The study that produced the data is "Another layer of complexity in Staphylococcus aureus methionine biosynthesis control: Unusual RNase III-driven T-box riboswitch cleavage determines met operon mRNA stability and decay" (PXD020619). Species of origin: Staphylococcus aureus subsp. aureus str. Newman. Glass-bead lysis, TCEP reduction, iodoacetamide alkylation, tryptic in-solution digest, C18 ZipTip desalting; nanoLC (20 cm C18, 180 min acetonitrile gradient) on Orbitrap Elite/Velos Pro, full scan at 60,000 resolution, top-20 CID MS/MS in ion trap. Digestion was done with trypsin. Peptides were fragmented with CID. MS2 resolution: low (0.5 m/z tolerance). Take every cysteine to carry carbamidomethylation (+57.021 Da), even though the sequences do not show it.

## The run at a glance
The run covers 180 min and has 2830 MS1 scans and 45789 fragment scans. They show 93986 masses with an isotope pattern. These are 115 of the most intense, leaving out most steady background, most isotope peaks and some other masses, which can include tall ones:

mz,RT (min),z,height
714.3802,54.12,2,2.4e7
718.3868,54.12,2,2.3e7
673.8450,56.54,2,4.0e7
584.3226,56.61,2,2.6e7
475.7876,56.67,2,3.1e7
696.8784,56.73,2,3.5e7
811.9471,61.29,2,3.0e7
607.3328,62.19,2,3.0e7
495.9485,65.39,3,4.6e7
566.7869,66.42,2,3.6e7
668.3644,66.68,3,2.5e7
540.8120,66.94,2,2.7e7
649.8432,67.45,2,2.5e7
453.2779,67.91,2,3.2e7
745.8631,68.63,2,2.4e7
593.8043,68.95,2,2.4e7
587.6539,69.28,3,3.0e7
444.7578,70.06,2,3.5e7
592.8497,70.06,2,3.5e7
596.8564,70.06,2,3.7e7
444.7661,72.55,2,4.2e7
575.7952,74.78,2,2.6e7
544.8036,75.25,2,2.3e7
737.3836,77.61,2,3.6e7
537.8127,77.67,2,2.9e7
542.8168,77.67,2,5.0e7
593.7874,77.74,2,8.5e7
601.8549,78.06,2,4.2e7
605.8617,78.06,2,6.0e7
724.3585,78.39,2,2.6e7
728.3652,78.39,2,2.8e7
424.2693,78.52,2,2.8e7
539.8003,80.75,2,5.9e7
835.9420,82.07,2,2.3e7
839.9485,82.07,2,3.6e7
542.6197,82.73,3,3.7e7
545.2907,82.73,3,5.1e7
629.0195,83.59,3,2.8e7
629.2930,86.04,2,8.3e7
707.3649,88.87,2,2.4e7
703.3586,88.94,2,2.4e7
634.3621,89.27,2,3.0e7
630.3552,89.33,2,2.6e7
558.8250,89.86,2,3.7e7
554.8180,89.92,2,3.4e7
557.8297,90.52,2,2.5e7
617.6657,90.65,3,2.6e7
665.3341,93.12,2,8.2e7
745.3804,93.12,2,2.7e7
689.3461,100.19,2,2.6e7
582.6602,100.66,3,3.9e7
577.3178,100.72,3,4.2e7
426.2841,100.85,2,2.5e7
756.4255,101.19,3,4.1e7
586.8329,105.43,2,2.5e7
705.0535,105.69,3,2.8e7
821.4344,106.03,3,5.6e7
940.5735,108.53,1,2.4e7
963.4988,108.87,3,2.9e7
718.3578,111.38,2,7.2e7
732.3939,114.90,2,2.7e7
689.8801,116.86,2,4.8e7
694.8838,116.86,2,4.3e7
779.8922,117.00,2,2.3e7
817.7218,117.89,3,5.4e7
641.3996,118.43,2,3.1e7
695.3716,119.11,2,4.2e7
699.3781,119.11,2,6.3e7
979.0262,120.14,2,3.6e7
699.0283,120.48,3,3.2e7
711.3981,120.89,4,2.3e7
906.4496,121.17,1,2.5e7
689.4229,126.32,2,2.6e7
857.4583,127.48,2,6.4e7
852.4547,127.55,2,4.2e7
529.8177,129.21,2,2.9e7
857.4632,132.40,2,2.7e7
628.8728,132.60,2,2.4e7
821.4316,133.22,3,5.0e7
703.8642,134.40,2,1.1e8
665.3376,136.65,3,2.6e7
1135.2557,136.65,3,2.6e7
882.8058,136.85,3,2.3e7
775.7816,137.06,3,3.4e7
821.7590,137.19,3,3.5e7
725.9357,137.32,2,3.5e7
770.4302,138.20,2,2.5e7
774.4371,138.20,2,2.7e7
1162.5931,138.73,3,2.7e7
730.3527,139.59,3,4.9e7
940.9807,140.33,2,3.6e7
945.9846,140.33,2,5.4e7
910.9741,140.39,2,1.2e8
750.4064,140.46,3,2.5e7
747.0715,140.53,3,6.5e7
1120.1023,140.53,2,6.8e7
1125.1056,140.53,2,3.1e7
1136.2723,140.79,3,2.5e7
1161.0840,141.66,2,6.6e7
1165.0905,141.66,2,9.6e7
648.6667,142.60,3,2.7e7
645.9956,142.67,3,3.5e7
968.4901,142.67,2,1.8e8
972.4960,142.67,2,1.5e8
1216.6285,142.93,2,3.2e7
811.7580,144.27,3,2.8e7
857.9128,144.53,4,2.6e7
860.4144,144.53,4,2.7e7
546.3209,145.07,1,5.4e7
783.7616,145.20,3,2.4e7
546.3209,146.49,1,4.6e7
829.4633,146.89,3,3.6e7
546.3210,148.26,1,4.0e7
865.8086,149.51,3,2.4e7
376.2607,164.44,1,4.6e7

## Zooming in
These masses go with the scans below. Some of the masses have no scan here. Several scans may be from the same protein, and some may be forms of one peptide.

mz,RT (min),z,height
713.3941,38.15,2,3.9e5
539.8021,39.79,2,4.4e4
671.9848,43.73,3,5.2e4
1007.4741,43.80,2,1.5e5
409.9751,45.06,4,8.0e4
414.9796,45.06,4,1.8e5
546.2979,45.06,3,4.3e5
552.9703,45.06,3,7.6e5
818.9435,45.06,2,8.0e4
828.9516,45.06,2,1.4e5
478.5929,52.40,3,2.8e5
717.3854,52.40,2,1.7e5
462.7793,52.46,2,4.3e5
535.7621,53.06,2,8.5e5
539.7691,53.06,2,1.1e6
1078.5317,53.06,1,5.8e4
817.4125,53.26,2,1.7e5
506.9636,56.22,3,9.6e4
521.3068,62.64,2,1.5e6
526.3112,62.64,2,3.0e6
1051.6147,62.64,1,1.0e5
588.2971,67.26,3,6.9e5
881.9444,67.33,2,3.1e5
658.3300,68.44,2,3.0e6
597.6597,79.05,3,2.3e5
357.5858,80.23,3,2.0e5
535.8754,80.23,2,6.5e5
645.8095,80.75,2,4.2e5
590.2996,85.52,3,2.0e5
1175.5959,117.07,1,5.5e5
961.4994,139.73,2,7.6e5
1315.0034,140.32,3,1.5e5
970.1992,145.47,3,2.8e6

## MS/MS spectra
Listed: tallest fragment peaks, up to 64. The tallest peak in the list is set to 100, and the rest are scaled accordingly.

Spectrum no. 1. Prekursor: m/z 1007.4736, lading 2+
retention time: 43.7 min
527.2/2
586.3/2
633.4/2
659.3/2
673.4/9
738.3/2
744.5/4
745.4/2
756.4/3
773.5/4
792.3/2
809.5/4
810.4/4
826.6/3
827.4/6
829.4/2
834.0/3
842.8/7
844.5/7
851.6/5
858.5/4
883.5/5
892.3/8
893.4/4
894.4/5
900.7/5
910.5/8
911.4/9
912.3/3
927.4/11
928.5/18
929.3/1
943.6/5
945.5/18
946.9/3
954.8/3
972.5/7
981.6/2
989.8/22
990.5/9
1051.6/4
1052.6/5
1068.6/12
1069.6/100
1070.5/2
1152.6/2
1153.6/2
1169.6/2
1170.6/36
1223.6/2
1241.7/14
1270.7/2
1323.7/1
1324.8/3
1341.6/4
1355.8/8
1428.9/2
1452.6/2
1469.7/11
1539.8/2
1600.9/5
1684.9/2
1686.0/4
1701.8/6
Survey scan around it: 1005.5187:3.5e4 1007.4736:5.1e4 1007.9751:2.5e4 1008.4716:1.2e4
Peptide: NVVTMNNATPNNASQESSK(+8.01) 0.99
Annotation: 586.3 y5, 659.3 b6, 673.4 y6, 744.5 y7, 756.4 b7-NH3, 773.5 b7, 827.4 b8-NH3, 844.5 b8, 851.6 y16(2+), 858.5 y8, 927.4 b9-H2O, 928.5 b9-NH3, 929.3 b9-NH3 isotope, 945.5 b9, 972.5 y9, 1051.6 y10-H2O, 1052.6 y10-NH3, 1069.6 y10, 1070.5 y10 isotope, 1152.6 y11-H2O, 1170.6 y11, 1223.6 y12-H2O, 1241.7 y12, 1270.7 b12, 1323.7 b13-H2O, 1341.6 b13, 1355.8 y13, 1469.7 y14, 1539.8 b15-NH3, 1701.8 y16

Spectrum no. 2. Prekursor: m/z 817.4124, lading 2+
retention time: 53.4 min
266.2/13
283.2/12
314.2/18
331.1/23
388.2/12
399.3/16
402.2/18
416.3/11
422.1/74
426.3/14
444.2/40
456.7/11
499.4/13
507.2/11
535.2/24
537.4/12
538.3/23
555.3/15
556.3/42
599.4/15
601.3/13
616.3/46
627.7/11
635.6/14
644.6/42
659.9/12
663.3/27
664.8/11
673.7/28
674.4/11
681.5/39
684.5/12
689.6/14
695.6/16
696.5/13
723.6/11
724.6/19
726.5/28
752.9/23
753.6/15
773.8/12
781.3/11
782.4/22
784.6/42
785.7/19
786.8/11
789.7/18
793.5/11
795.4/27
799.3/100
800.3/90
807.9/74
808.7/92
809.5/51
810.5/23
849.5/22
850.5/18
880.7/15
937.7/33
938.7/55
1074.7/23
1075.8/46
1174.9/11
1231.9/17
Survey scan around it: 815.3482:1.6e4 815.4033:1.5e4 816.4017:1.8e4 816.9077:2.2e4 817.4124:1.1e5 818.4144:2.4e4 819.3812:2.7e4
Peptide: unassigned

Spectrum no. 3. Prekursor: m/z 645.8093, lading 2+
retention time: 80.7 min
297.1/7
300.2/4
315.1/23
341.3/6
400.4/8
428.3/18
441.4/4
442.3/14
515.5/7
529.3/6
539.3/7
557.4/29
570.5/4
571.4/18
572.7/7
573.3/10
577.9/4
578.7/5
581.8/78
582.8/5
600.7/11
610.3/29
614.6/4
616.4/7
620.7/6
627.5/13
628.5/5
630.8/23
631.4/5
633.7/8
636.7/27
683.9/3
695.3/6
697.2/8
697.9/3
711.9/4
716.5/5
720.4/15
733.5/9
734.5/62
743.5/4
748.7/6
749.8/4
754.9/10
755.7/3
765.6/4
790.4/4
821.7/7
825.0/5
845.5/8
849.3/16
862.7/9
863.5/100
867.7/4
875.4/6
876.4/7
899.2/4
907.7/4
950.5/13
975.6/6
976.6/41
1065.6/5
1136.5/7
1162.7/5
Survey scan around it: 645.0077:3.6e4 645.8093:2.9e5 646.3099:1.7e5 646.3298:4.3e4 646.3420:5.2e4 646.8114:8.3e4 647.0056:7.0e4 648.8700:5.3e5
Peptide: GAWLEYETDAK(+8.01) 0.99
Annotation: 315.1 b3, 341.3 y3, 400.4 a4, 428.3 b4, 442.3 y4, 529.3 a5, 539.3 b5-H2O, 557.4 b5, 571.4 y5, 581.8 y9(2+), 636.7 p-H2O(2+), 720.4 b6, 734.5 y6, 845.5 y7-H2O, 863.5 y7, 950.5 b8, 976.6 y8, 1065.6 b9, 1136.5 b10, 1162.7 y9

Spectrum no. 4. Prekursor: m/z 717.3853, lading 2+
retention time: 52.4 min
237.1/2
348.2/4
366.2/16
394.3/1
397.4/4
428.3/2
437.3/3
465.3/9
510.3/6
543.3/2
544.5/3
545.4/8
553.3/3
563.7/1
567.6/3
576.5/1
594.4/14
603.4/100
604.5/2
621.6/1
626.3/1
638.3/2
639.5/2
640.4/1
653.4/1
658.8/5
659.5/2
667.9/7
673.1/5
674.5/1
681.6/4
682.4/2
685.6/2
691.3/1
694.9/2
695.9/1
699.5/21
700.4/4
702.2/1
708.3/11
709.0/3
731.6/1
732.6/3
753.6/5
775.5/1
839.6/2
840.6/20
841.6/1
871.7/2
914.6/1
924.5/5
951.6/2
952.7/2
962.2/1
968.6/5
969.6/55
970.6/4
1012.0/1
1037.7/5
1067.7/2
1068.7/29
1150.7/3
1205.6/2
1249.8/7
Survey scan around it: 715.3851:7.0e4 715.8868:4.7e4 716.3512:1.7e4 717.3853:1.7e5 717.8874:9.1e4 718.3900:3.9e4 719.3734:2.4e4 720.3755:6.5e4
Peptide: VEHVESNEILVR(+10.01) 0.99
Annotation: 348.2 b3-H2O, 366.2 b3, 397.4 y3, 437.3 a4, 465.3 b4, 594.4 b5, 603.4 y10(2+), 639.5 y5, 640.4 y5 isotope, 667.9 y11(2+), 708.3 p-H2O(2+), 753.6 y6, 840.6 y7, 841.6 y7 isotope, 924.5 b8, 951.6 y8-H2O, 969.6 y8, 970.6 y8 isotope, 1037.7 b9, 1068.7 y9, 1150.7 b10, 1205.6 y10, 1249.8 b11

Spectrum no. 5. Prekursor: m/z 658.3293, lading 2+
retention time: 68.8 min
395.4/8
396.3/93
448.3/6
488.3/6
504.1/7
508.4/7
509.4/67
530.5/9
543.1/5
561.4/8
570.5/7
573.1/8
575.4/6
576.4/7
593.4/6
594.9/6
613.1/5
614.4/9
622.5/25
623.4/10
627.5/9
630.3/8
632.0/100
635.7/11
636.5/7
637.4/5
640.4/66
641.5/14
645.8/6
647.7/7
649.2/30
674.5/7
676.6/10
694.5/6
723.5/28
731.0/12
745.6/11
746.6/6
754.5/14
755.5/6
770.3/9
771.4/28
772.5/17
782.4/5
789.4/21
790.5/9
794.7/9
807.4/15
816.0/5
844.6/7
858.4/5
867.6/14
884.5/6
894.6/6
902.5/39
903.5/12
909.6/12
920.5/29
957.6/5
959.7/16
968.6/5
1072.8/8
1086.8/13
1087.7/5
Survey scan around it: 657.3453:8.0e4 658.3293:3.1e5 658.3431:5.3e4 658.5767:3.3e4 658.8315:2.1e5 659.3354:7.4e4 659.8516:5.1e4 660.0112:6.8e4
Peptide: ENYDATIIPNR(+10.01) 0.99
Annotation: 396.3 y3, 509.4 y4, 575.4 b5-H2O, 593.4 b5, 622.5 y5, 623.4 y5 isotope, 649.2 p-H2O(2+), 694.5 b6, 723.5 y6, 789.4 b7-H2O, 790.5 b7-H2O isotope, 794.7 y7, 807.4 b7, 902.5 b8-H2O, 909.6 y8, 920.5 b8, 1072.8 y9

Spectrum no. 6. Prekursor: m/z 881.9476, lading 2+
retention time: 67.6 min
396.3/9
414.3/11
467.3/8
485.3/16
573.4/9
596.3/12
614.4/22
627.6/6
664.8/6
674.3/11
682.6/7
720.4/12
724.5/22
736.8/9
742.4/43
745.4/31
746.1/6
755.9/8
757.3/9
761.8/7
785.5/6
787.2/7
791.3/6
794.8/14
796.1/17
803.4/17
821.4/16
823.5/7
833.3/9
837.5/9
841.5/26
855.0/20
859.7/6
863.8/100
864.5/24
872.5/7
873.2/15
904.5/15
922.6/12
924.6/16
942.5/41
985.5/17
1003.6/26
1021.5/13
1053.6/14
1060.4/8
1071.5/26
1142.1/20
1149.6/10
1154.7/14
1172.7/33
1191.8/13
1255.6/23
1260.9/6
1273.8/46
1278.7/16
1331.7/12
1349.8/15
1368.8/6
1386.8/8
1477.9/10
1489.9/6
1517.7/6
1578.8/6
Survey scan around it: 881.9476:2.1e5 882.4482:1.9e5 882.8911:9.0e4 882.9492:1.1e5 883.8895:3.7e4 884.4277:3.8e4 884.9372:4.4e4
Peptide: AYAALTTETVQEAQTR(+10.01) 0.99
Annotation: 396.3 y3-H2O, 414.3 y3, 467.3 y4-H2O, 485.3 y4, 573.4 b6-H2O, 596.3 y5-H2O, 614.4 y5, 724.5 y6-H2O, 742.4 y6, 803.4 b8-H2O, 821.4 b8, 823.5 y7-H2O, 837.5 y15-H2O(2+), 841.5 y7, 873.2 p-H2O(2+), 904.5 b9-H2O, 922.6 b9, 924.6 y8-H2O, 942.5 y8, 1003.6 b10-H2O, 1021.5 b10, 1053.6 y9-H2O, 1071.5 y9, 1149.6 b11, 1154.7 y10-H2O, 1172.7 y10, 1273.8 y11, 1278.7 b12, 1331.7 b13-H2O, 1349.8 b13, 1368.8 y12-H2O, 1386.8 y12, 1477.9 b14, 1578.8 b15

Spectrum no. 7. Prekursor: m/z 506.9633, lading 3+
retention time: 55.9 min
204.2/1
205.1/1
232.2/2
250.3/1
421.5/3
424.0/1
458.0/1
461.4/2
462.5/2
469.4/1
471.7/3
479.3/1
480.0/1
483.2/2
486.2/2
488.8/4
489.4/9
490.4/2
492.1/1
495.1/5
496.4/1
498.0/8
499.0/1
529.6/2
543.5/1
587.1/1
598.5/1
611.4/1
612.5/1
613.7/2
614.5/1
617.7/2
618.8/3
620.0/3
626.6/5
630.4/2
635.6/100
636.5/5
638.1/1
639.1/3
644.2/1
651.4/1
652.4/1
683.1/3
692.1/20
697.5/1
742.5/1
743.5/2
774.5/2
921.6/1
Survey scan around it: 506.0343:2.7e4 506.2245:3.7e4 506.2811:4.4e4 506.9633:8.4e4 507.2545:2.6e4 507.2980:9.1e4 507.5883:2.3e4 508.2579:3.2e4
Peptide: K(+8.01)IPDK(+8.01)FYQQLSK(+8.01) 0.99
Annotation: 635.6 y10(2+), 692.1 y11(2+)

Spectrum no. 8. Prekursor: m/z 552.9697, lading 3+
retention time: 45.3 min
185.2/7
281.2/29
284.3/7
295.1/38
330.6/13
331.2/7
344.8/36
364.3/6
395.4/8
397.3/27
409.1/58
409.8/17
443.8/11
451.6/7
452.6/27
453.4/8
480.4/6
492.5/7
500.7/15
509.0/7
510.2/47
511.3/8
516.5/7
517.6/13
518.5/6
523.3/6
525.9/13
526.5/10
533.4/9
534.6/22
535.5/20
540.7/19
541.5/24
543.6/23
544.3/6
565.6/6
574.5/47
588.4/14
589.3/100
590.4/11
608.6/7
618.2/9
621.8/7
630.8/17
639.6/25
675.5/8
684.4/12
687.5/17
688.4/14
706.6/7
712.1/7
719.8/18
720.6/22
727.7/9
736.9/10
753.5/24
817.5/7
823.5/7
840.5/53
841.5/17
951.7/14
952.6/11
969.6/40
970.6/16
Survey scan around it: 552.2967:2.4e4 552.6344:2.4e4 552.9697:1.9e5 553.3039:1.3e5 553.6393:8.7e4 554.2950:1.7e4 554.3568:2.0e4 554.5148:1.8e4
Against scan 4, the neutral mass is about 223.13 Da heavier. Recurring here: that scan's y3, y5, y6, y7 and y8. Shifted by that mass: scan 4's b3 to 589.3 (b5 here), b5 to 817.5 (b7 here).
Peptide: GR(+10.01)VEHVESNEILVR(+10.01) 0.99
Annotation: 185.2 y1, 284.3 y2, 295.1 b5(2+) or a3, 344.8 b6(2+), 397.3 y3, 409.1 b7(2+), 443.8 b8-H2O(2+), 492.5 y4-H2O, 510.2 b9(2+), 525.9 y9-H2O(2+), 574.5 b10(2+), 589.3 b5, 590.4 b5 isotope, 630.8 b11(2+), 639.6 y5, 687.5 b12(2+), 736.9 b13(2+), 753.5 y6, 817.5 b7, 823.5 y7-NH3, 840.5 y7, 841.5 y7 isotope, 969.6 y8, 970.6 y8 isotope

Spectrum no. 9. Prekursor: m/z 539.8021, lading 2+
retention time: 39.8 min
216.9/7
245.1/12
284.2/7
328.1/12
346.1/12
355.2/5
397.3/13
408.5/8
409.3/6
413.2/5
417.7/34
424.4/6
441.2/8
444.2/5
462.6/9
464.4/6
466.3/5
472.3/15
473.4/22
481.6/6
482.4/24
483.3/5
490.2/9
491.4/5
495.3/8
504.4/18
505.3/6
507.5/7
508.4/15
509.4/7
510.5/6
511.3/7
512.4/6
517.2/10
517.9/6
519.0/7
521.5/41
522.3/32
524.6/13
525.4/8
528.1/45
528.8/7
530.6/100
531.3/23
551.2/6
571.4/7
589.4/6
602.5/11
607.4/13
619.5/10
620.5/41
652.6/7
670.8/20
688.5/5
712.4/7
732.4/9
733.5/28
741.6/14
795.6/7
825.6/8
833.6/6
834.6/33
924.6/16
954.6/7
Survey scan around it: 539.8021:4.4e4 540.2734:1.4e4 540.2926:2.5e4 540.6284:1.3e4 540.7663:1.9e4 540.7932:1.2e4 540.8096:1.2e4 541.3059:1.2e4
Peptide: DETISK(+8.01)LEK(+8.01) 0.99
Annotation: 245.1 b2, 284.2 y2, 328.1 b3-H2O, 346.1 b3, 397.3 y3, 417.7 y7(2+), 441.2 b4-H2O, 473.4 y8-H2O(2+), 482.4 y8(2+), 530.6 p-H2O(2+), 602.5 y5-H2O, 620.5 y5, 733.5 y6, 795.6 b7, 834.6 y7, 924.6 b8

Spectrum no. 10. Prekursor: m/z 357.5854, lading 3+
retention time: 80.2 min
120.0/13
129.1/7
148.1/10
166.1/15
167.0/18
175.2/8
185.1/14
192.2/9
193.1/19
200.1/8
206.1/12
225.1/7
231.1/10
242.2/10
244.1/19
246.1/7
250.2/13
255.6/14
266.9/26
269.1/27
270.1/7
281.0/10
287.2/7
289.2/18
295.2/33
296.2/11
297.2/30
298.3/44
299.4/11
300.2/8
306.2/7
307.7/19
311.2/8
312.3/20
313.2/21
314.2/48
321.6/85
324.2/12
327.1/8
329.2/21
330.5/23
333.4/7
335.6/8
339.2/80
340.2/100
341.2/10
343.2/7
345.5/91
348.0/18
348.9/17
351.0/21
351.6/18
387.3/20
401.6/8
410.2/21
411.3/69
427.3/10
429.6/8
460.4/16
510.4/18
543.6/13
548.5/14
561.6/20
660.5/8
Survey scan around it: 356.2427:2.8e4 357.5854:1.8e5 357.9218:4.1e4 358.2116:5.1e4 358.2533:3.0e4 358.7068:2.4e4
Peptide: K(+8.01)LPLTVLLR(+10.01) 0.98
Annotation: 185.1 y1, 250.2 b2, 298.3 y2, 306.2 y5(2+), 387.3 b7(2+), 411.3 y3, 460.4 b4, 510.4 y4, 561.6 b5, 660.5 b6

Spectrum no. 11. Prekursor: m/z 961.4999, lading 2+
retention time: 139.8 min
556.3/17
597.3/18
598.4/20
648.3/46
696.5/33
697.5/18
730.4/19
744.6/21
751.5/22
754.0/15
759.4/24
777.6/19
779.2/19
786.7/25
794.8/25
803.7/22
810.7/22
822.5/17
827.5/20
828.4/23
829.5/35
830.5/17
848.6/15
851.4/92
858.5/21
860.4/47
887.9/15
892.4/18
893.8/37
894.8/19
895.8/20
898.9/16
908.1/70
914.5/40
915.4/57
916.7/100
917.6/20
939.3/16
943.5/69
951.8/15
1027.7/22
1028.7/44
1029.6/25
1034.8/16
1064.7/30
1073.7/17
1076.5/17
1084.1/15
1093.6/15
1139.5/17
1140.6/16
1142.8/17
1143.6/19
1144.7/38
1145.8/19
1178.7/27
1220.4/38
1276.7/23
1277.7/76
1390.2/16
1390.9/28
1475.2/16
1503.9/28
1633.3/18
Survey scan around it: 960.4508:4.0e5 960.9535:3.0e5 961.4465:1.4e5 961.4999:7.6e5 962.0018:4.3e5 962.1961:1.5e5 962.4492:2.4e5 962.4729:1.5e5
Peptide: YK(+8.01)YTEEELNVLLESLA 0.99
Annotation: 744.6 y7, 822.5 b6, 1064.7 b8, 1178.7 b9, 1277.7 b10, 1390.9 b11, 1503.9 b12

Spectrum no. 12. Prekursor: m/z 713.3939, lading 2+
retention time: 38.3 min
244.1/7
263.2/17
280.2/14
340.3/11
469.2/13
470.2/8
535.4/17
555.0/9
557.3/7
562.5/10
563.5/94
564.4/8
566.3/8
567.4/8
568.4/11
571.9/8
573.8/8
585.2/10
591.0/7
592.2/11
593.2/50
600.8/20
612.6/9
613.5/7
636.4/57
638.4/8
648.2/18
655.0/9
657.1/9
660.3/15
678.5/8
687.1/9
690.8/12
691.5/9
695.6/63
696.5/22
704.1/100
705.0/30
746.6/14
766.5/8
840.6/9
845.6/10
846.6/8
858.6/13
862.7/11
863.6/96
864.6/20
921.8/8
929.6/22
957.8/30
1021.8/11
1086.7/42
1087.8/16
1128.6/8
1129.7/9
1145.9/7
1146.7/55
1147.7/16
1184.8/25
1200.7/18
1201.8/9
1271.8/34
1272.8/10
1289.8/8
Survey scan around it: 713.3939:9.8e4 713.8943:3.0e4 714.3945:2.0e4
Peptide: LR(+10.01)PGEPPTVENAK(+8.01) 0.99
Annotation: 263.2 b2-NH3, 280.2 b2, 340.3 y3, 469.2 y4, 535.4 a5, 563.5 b5, 564.4 b5 isotope, 568.4 y5, 573.8 y11(2+), 636.4 b12(2+), 657.1 y12(2+), 660.3 b6, 704.1 p-H2O(2+), 766.5 y7, 840.6 b8-H2O, 858.6 b8, 863.6 y8, 864.6 y8 isotope, 929.6 a9, 957.8 b9, 1086.7 b10, 1087.8 b10 isotope, 1128.6 y11-H2O, 1129.7 y11-NH3, 1146.7 y11, 1147.7 y11 isotope, 1200.7 b11, 1201.8 b11 isotope, 1271.8 b12, 1272.8 b12 isotope

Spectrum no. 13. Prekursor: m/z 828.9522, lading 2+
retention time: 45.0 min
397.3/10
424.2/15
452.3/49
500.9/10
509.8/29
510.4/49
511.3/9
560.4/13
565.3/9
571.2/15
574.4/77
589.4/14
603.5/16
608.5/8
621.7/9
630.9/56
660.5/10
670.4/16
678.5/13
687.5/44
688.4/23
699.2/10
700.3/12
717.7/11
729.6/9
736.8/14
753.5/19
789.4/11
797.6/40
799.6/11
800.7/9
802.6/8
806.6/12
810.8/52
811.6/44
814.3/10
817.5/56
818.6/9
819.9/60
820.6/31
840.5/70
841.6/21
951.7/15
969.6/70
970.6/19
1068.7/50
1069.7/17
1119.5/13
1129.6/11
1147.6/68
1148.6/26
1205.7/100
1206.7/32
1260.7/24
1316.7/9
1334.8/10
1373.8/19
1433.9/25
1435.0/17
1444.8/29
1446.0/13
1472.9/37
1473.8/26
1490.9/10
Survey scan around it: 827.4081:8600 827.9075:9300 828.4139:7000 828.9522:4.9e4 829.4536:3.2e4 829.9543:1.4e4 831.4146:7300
The same neutral mass as scan 8, in a different charge state and at about the same time. The peaks in common include scan 8's b9(2+), b10(2+), b11(2+), b12(2+), y3, y6, y7 and y8.
Peptide: GR(+10.01)VEHVESNEILVR(+10.01) 0.99
Annotation: 397.3 y3, 424.2 a4, 452.3 b4, 509.8 b9(2+), 510.4 y4, 511.3 y4 isotope, 574.4 b10(2+), 589.4 b5, 603.5 y10(2+), 630.9 b11(2+), 660.5 a6, 670.4 b6-H2O, 687.5 b12(2+), 688.4 b6, 717.7 y12(2+), 753.5 y6, 799.6 b7-H2O, 817.5 b7, 818.6 b7 isotope, 819.9 p-H2O(2+), 840.5 y7, 841.6 y7 isotope, 969.6 y8, 970.6 y8 isotope, 1068.7 y9, 1069.7 y9 isotope, 1129.6 b10-H2O, 1147.6 b10, 1148.6 b10 isotope, 1205.7 y10, 1206.7 y10 isotope, 1260.7 b11, 1334.8 y11, 1373.8 b12, 1433.9 y12, 1435.0 y12 isotope, 1444.8 a13, 1472.9 b13, 1473.8 b13 isotope

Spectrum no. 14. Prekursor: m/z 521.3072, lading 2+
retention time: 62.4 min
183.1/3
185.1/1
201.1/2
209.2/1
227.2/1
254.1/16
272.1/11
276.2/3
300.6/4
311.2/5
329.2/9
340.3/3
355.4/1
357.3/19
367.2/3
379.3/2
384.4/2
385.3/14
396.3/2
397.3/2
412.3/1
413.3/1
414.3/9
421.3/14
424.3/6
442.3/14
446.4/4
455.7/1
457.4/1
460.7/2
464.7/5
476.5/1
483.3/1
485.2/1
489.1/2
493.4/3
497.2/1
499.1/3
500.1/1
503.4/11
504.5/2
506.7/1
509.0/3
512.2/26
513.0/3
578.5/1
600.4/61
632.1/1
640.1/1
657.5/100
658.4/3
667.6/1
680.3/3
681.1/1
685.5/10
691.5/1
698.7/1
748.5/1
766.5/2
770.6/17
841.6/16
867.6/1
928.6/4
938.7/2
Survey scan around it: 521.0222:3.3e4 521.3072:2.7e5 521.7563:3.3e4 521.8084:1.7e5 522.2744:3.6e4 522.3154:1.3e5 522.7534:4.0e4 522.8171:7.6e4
Peptide: LSALGPGGLTR 0.99
Annotation: 183.1 b2-H2O, 201.1 b2, 254.1 b3-H2O, 272.1 b3, 276.2 y2, 329.2 y7(2+), 357.3 a4, 367.2 b4-H2O, 385.3 b4, 414.3 a5, 421.3 y9(2+), 424.3 b5-H2O, 442.3 b5, 446.4 y4, 503.4 y5, 504.5 y5 isotope, 512.2 p-H2O(2+), 600.4 y6, 657.5 y7, 658.4 y7 isotope, 770.6 y8, 841.6 y9, 928.6 y10

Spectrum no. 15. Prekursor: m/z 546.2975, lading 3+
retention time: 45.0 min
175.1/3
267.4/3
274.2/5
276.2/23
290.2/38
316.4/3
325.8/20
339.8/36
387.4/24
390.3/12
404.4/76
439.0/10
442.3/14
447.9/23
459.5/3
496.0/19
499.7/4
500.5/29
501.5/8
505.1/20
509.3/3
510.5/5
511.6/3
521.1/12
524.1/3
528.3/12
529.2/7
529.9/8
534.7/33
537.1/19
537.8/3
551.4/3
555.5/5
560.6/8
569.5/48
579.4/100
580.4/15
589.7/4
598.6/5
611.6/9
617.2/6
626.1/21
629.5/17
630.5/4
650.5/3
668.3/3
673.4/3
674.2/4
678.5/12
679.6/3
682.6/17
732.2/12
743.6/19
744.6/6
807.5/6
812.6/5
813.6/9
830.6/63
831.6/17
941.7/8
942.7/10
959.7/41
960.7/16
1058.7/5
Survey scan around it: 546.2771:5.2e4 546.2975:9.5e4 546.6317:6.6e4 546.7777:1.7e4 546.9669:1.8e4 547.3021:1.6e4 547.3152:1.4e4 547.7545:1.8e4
Peptide: GRVEHVESNEILVR 0.99
Annotation: 175.1 y1, 274.2 y2, 290.2 b5(2+), 339.8 b6(2+), 387.4 y3, 404.4 b7(2+), 439.0 b8-H2O(2+), 442.3 b4, 447.9 b8(2+), 496.0 b9-H2O(2+), 500.5 y4, 501.5 y4 isotope, 505.1 b9(2+), 521.1 y9-H2O(2+), 529.9 y9(2+), 560.6 b10-H2O(2+), 569.5 b10(2+), 579.4 b5, 580.4 b5 isotope, 598.6 y10(2+), 626.1 b11(2+), 629.5 y5, 630.5 y5 isotope, 650.5 a6, 673.4 b12-H2O(2+), 678.5 b6, 679.6 b6 isotope, 682.6 b12(2+), 732.2 b13(2+), 743.6 y6, 744.6 y6 isotope, 807.5 b7, 812.6 y7-H2O, 813.6 y7-NH3, 830.6 y7, 831.6 y7 isotope, 959.7 y8, 960.7 y8 isotope, 1058.7 y9

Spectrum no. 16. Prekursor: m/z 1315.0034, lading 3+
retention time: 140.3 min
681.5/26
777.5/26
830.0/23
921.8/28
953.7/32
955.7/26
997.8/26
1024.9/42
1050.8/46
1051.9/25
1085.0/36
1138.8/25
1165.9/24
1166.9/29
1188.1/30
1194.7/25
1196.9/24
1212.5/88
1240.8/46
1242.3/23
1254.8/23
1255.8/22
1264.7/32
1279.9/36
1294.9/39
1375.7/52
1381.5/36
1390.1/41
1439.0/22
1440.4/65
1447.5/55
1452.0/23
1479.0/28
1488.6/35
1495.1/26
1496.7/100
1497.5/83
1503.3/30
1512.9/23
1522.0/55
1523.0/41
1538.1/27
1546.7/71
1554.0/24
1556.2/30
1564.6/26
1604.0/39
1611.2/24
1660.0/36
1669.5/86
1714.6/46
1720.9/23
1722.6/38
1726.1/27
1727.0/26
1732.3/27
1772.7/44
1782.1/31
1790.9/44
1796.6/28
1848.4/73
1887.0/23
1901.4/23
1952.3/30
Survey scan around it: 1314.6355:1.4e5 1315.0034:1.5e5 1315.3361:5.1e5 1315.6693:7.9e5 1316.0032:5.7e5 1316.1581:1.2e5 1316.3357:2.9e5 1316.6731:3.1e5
Peptide: K(+8.01)IDEIMDVLESNANSEVFELHGSVIDEPVEIQSIK(+8.01) 0.85
Annotation: 830.0 y15(2+), 921.8 y8, 1024.9 y18(2+), 1050.8 y9, 1051.9 y9 isotope, 1138.8 y20(2+), 1194.7 b10, 1390.1 b25(2+), 1447.5 b26(2+), 1496.7 y27(2+), 1522.0 y14, 1523.0 y14 isotope, 1796.6 b16

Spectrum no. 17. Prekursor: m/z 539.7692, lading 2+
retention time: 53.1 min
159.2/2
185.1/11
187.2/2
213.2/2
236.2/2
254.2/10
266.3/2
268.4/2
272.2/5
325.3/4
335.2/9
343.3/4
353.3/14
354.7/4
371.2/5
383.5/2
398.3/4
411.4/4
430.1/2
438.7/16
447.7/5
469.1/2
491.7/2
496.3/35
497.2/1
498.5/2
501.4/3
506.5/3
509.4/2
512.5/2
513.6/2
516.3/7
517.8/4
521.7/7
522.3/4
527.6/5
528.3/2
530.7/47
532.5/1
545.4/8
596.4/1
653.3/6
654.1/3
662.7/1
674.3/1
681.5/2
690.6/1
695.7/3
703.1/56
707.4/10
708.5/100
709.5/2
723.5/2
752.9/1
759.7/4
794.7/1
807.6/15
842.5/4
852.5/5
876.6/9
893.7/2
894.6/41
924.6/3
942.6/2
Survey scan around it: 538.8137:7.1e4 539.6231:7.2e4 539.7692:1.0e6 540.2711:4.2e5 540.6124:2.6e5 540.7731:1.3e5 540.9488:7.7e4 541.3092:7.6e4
Peptide: SPSVYFNEK(+8.01) 0.99
Annotation: 185.1 b2, 254.2 b3-H2O, 266.3 y2-H2O, 272.2 b3, 343.3 a4, 353.3 b4-H2O, 371.2 b4, 398.3 y3, 438.7 y7-H2O(2+), 496.3 y8(2+), 516.3 b5-H2O, 530.7 p-H2O(2+), 545.4 y4, 681.5 b6, 708.5 y5, 709.5 y5 isotope, 807.6 y6, 876.6 y7-H2O, 894.6 y7, 924.6 b8

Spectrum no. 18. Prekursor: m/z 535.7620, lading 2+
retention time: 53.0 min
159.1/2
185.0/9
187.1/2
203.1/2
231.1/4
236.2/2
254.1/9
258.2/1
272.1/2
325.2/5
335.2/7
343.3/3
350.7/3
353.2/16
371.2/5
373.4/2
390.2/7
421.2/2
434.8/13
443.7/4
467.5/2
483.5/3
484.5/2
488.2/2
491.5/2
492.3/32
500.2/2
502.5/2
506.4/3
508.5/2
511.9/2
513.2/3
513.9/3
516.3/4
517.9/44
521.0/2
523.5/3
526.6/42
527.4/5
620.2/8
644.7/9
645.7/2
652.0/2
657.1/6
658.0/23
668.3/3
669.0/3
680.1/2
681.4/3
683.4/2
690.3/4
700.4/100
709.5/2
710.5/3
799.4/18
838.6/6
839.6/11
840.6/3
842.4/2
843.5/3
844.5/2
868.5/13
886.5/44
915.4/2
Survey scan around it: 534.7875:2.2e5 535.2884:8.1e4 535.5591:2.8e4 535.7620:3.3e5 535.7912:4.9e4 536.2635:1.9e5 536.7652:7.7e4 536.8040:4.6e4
Compared with scan 17, the neutral mass is about 8.01 Da lighter. Shared peaks include that scan's b2, b3, b4 and b6. Moved by the same mass, divided by the ion's charge: that scan's y3 to 390.2, y5 to 700.4, y6 to 799.4, y7 to 886.5, y8(2+) to 492.3.
Peptide: SPSVYFNEK 0.99
Annotation: 185.0 b2, 254.1 b3-H2O, 272.1 b3, 343.3 a4, 350.7 y5(2+), 353.2 b4-H2O, 371.2 b4, 390.2 y3, 434.8 y7-H2O(2+), 443.7 y7(2+), 492.3 y8(2+), 516.3 b5-H2O, 526.6 p-H2O(2+), 681.4 b6, 700.4 y5, 799.4 y6, 868.5 y7-H2O, 886.5 y7

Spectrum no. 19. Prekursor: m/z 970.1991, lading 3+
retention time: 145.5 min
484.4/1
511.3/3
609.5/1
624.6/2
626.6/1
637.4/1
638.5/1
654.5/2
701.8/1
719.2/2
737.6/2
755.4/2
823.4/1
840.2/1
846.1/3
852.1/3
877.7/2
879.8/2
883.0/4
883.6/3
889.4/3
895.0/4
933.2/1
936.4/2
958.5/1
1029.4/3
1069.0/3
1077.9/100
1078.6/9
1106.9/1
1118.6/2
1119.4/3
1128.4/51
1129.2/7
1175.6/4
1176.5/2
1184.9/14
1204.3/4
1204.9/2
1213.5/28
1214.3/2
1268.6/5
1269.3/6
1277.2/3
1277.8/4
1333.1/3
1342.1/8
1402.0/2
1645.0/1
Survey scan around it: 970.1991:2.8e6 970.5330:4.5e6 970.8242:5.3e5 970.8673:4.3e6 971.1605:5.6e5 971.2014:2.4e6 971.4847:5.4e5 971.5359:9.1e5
Peptide: LIEQGLTPEGLLNEILGEDHVQILEK(+8.01) 0.99
Annotation: 737.6 y6, 755.4 b7, 852.1 y23(3+), 879.8 y15(2+), 895.0 y24(3+), 936.4 y16(2+), 1029.4 y18(2+), 1077.9 y19(2+), 1128.4 y20(2+), 1175.6 y10, 1176.5 y10 isotope, 1184.9 y21(2+), 1204.3 y22-H2O(2+), 1213.5 y22(2+), 1277.2 y23(2+), 1342.1 y24(2+)

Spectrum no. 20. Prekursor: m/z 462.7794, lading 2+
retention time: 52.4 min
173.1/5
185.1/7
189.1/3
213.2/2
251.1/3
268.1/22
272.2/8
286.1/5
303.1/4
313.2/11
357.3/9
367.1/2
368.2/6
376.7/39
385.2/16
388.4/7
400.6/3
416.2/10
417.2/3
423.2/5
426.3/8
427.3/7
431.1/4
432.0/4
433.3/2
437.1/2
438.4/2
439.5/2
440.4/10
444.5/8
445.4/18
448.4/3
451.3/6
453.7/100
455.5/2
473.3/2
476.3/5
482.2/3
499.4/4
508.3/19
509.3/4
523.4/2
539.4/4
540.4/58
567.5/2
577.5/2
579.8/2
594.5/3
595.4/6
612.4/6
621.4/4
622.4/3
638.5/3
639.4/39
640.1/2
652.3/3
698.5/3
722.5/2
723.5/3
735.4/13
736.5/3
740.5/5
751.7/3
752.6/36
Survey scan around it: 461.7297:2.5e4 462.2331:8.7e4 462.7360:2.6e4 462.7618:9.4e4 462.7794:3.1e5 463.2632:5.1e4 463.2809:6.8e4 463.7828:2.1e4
Peptide: ATLVNLQR(+10.01) 0.99
Annotation: 173.1 b2, 185.1 y1, 268.1 b3-H2O, 286.1 b3, 313.2 y2, 357.3 a4, 376.7 y6(2+), 385.2 b4, 426.3 y3, 453.7 p-H2O(2+), 482.2 b5-NH3, 499.4 b5, 540.4 y4, 594.5 b6-H2O, 595.4 b6-NH3, 612.4 b6, 621.4 y5-H2O, 639.4 y5, 722.5 b7-H2O, 723.5 b7-NH3, 735.4 y6-NH3, 736.5 y6-NH3 isotope, 740.5 b7, 752.6 y6

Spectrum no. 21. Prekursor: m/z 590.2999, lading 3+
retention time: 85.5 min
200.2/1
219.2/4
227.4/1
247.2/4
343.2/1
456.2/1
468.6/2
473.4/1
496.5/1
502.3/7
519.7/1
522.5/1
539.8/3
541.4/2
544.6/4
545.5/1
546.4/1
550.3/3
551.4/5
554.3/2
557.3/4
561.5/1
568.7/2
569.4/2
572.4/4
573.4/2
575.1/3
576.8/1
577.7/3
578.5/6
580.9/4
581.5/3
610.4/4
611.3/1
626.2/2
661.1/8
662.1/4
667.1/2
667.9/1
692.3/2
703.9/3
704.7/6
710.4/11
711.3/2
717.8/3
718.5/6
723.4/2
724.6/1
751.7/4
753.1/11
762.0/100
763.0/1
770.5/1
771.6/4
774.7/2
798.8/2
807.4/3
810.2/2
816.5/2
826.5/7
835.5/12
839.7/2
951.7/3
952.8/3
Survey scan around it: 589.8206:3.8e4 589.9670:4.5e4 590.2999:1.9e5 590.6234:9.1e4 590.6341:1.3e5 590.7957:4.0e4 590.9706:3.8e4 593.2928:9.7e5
Peptide: VFSDTQDIADELK(+8.01)NR(+10.01) 0.85
Annotation: 219.2 a2, 247.2 b2, 550.3 b5, 610.4 y10(2+), 661.1 y11(2+), 718.5 y12(2+), 753.1 y13-H2O(2+), 762.0 y13(2+), 835.5 y14(2+)

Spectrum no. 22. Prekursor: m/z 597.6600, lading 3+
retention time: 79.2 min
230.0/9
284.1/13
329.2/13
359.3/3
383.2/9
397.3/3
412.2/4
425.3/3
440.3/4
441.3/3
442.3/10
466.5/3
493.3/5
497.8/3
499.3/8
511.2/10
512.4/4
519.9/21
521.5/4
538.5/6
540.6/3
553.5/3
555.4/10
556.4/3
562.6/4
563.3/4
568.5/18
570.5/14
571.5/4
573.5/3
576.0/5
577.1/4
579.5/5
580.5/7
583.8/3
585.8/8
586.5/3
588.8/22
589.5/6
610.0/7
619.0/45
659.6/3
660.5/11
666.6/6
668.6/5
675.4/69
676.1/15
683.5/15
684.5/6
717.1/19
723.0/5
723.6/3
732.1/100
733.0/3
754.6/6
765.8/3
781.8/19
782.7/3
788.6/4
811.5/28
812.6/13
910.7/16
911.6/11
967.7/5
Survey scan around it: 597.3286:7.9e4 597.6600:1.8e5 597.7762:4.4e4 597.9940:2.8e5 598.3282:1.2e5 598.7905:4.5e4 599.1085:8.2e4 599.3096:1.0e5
Peptide: DNVLITPHIGSASVTTR(+10.01) 0.99
Annotation: 230.0 b2, 329.2 b3, 442.3 b4, 519.9 y10(2+), 555.4 b5, 568.5 y11(2+), 573.5 y5, 619.0 y12(2+), 675.4 y13(2+), 732.1 y14(2+), 781.8 y15(2+), 788.6 y8

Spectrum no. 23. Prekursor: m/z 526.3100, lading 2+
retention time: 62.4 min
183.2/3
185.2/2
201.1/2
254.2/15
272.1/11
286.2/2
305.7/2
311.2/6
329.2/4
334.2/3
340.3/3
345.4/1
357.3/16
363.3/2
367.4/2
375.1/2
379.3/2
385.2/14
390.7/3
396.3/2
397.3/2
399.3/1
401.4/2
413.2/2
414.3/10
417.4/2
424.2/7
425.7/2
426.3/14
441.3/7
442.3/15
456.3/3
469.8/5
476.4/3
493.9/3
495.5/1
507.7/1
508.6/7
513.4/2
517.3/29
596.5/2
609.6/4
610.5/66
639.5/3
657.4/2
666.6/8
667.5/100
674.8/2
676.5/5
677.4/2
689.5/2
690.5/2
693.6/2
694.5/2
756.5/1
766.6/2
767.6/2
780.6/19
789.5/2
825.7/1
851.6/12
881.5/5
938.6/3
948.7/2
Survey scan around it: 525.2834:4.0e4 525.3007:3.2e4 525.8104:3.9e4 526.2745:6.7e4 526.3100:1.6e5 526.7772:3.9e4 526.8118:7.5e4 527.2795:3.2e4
Relative to scan 14, the neutral mass is about 10.01 Da heavier. The peaks in common include scan 14's b2, b3, b4 and b5. Moved by the same mass: scan 14's y2 to 286.2, y4 to 456.3, y5 to 513.4, y6 to 610.5, y7 to 667.5.
Peptide: LSALGPGGLTR(+10.01) 0.99
Annotation: 183.2 b2-H2O, 185.2 y1, 201.1 b2, 254.2 b3-H2O, 272.1 b3, 286.2 y2, 357.3 a4, 385.2 b4, 399.3 y3, 414.3 a5, 426.3 y9(2+), 442.3 b5, 456.3 y4, 513.4 y5, 517.3 p-H2O(2+), 596.5 b7, 610.5 y6, 667.5 y7, 780.6 y8, 851.6 y9, 938.6 y10

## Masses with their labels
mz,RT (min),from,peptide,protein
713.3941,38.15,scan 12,LR(+10.01)PGEPPTVENAK(+8.01),rpoB
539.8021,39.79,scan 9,DETISK(+8.01)LEK(+8.01),hslO
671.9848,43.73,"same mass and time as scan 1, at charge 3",NVVTMNNATPNNASQESSK(+8.01),sepF
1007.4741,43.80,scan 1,NVVTMNNATPNNASQESSK(+8.01),sepF
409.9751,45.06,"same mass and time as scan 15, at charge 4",GRVEHVESNEILVR,rpoB
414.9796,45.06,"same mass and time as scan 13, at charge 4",GR(+10.01)VEHVESNEILVR(+10.01),rpoB
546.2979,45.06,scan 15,GRVEHVESNEILVR,rpoB
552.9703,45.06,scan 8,GR(+10.01)VEHVESNEILVR(+10.01),rpoB
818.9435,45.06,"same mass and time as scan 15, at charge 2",GRVEHVESNEILVR,rpoB
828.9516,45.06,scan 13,GR(+10.01)VEHVESNEILVR(+10.01),rpoB
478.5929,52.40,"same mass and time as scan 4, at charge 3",VEHVESNEILVR(+10.01),rpoB
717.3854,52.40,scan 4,VEHVESNEILVR(+10.01),rpoB
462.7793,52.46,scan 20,ATLVNLQR(+10.01),sepF
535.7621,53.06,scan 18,SPSVYFNEK,rpoB
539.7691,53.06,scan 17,SPSVYFNEK(+8.01),rpoB
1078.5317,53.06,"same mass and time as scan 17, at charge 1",SPSVYFNEK(+8.01),rpoB
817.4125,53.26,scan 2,unassigned,-
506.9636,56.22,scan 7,K(+8.01)IPDK(+8.01)FYQQLSK(+8.01),D-isomer specific 2-hydroxyacid dehydrogenase (A0A0H3KBQ5)
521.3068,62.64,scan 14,LSALGPGGLTR,rpoB
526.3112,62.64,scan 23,LSALGPGGLTR(+10.01),rpoB
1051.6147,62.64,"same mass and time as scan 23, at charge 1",LSALGPGGLTR(+10.01),rpoB
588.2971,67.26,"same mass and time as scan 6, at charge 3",AYAALTTETVQEAQTR(+10.01),hslO
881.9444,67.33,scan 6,AYAALTTETVQEAQTR(+10.01),hslO
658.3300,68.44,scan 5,ENYDATIIPNR(+10.01),rpoB
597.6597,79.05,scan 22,DNVLITPHIGSASVTTR(+10.01),D-isomer specific 2-hydroxyacid dehydrogenase (A0A0H3KBQ5)
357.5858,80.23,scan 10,K(+8.01)LPLTVLLR(+10.01),rpoB
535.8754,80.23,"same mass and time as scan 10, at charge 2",K(+8.01)LPLTVLLR(+10.01),rpoB
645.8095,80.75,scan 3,GAWLEYETDAK(+8.01),rpoB
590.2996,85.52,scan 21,VFSDTQDIADELK(+8.01)NR(+10.01),sepF
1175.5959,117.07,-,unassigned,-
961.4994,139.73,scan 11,YK(+8.01)YTEEELNVLLESLA,hslO
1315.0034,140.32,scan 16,K(+8.01)IDEIMDVLESNANSEVFELHGSVIDEPVEIQSIK(+8.01),rpoB
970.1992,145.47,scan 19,LIEQGLTPEGLLNEILGEDHVQILEK(+8.01),hslO

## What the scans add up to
- Scans 1, 20 and 21: 3 peptides of Cell division protein SepF (sepF, A6QG89). These scans cover residues 81-99, 107-121 and 123-130 of its 187 residues.
- Scans 3, 4, 5, 8, 10, 12, 13, 14, 15, 16, 17, 18 and 23: 9 peptides of DNA-directed RNA polymerase subunit beta (rpoB, A6QEJ4). These scans cover residues 141-149, 156-177, 189-197, 240-252, 314-348, 485-495 and 679-692 of its 1183 residues.
- Scans 6, 9, 11 and 19: 4 peptides of 33 kDa chaperonin (hslO, A6QEG4). These scans cover residues 18-33, 187-195, 206-231 and 278-293 of its 293 residues.
- Scans 7 and 22: 2 peptides of D-isomer specific 2-hydroxyacid dehydrogenase (NWMN_0801, A0A0H3KBQ5). These scans cover residues 9-20 and 278-294 of its 319 residues.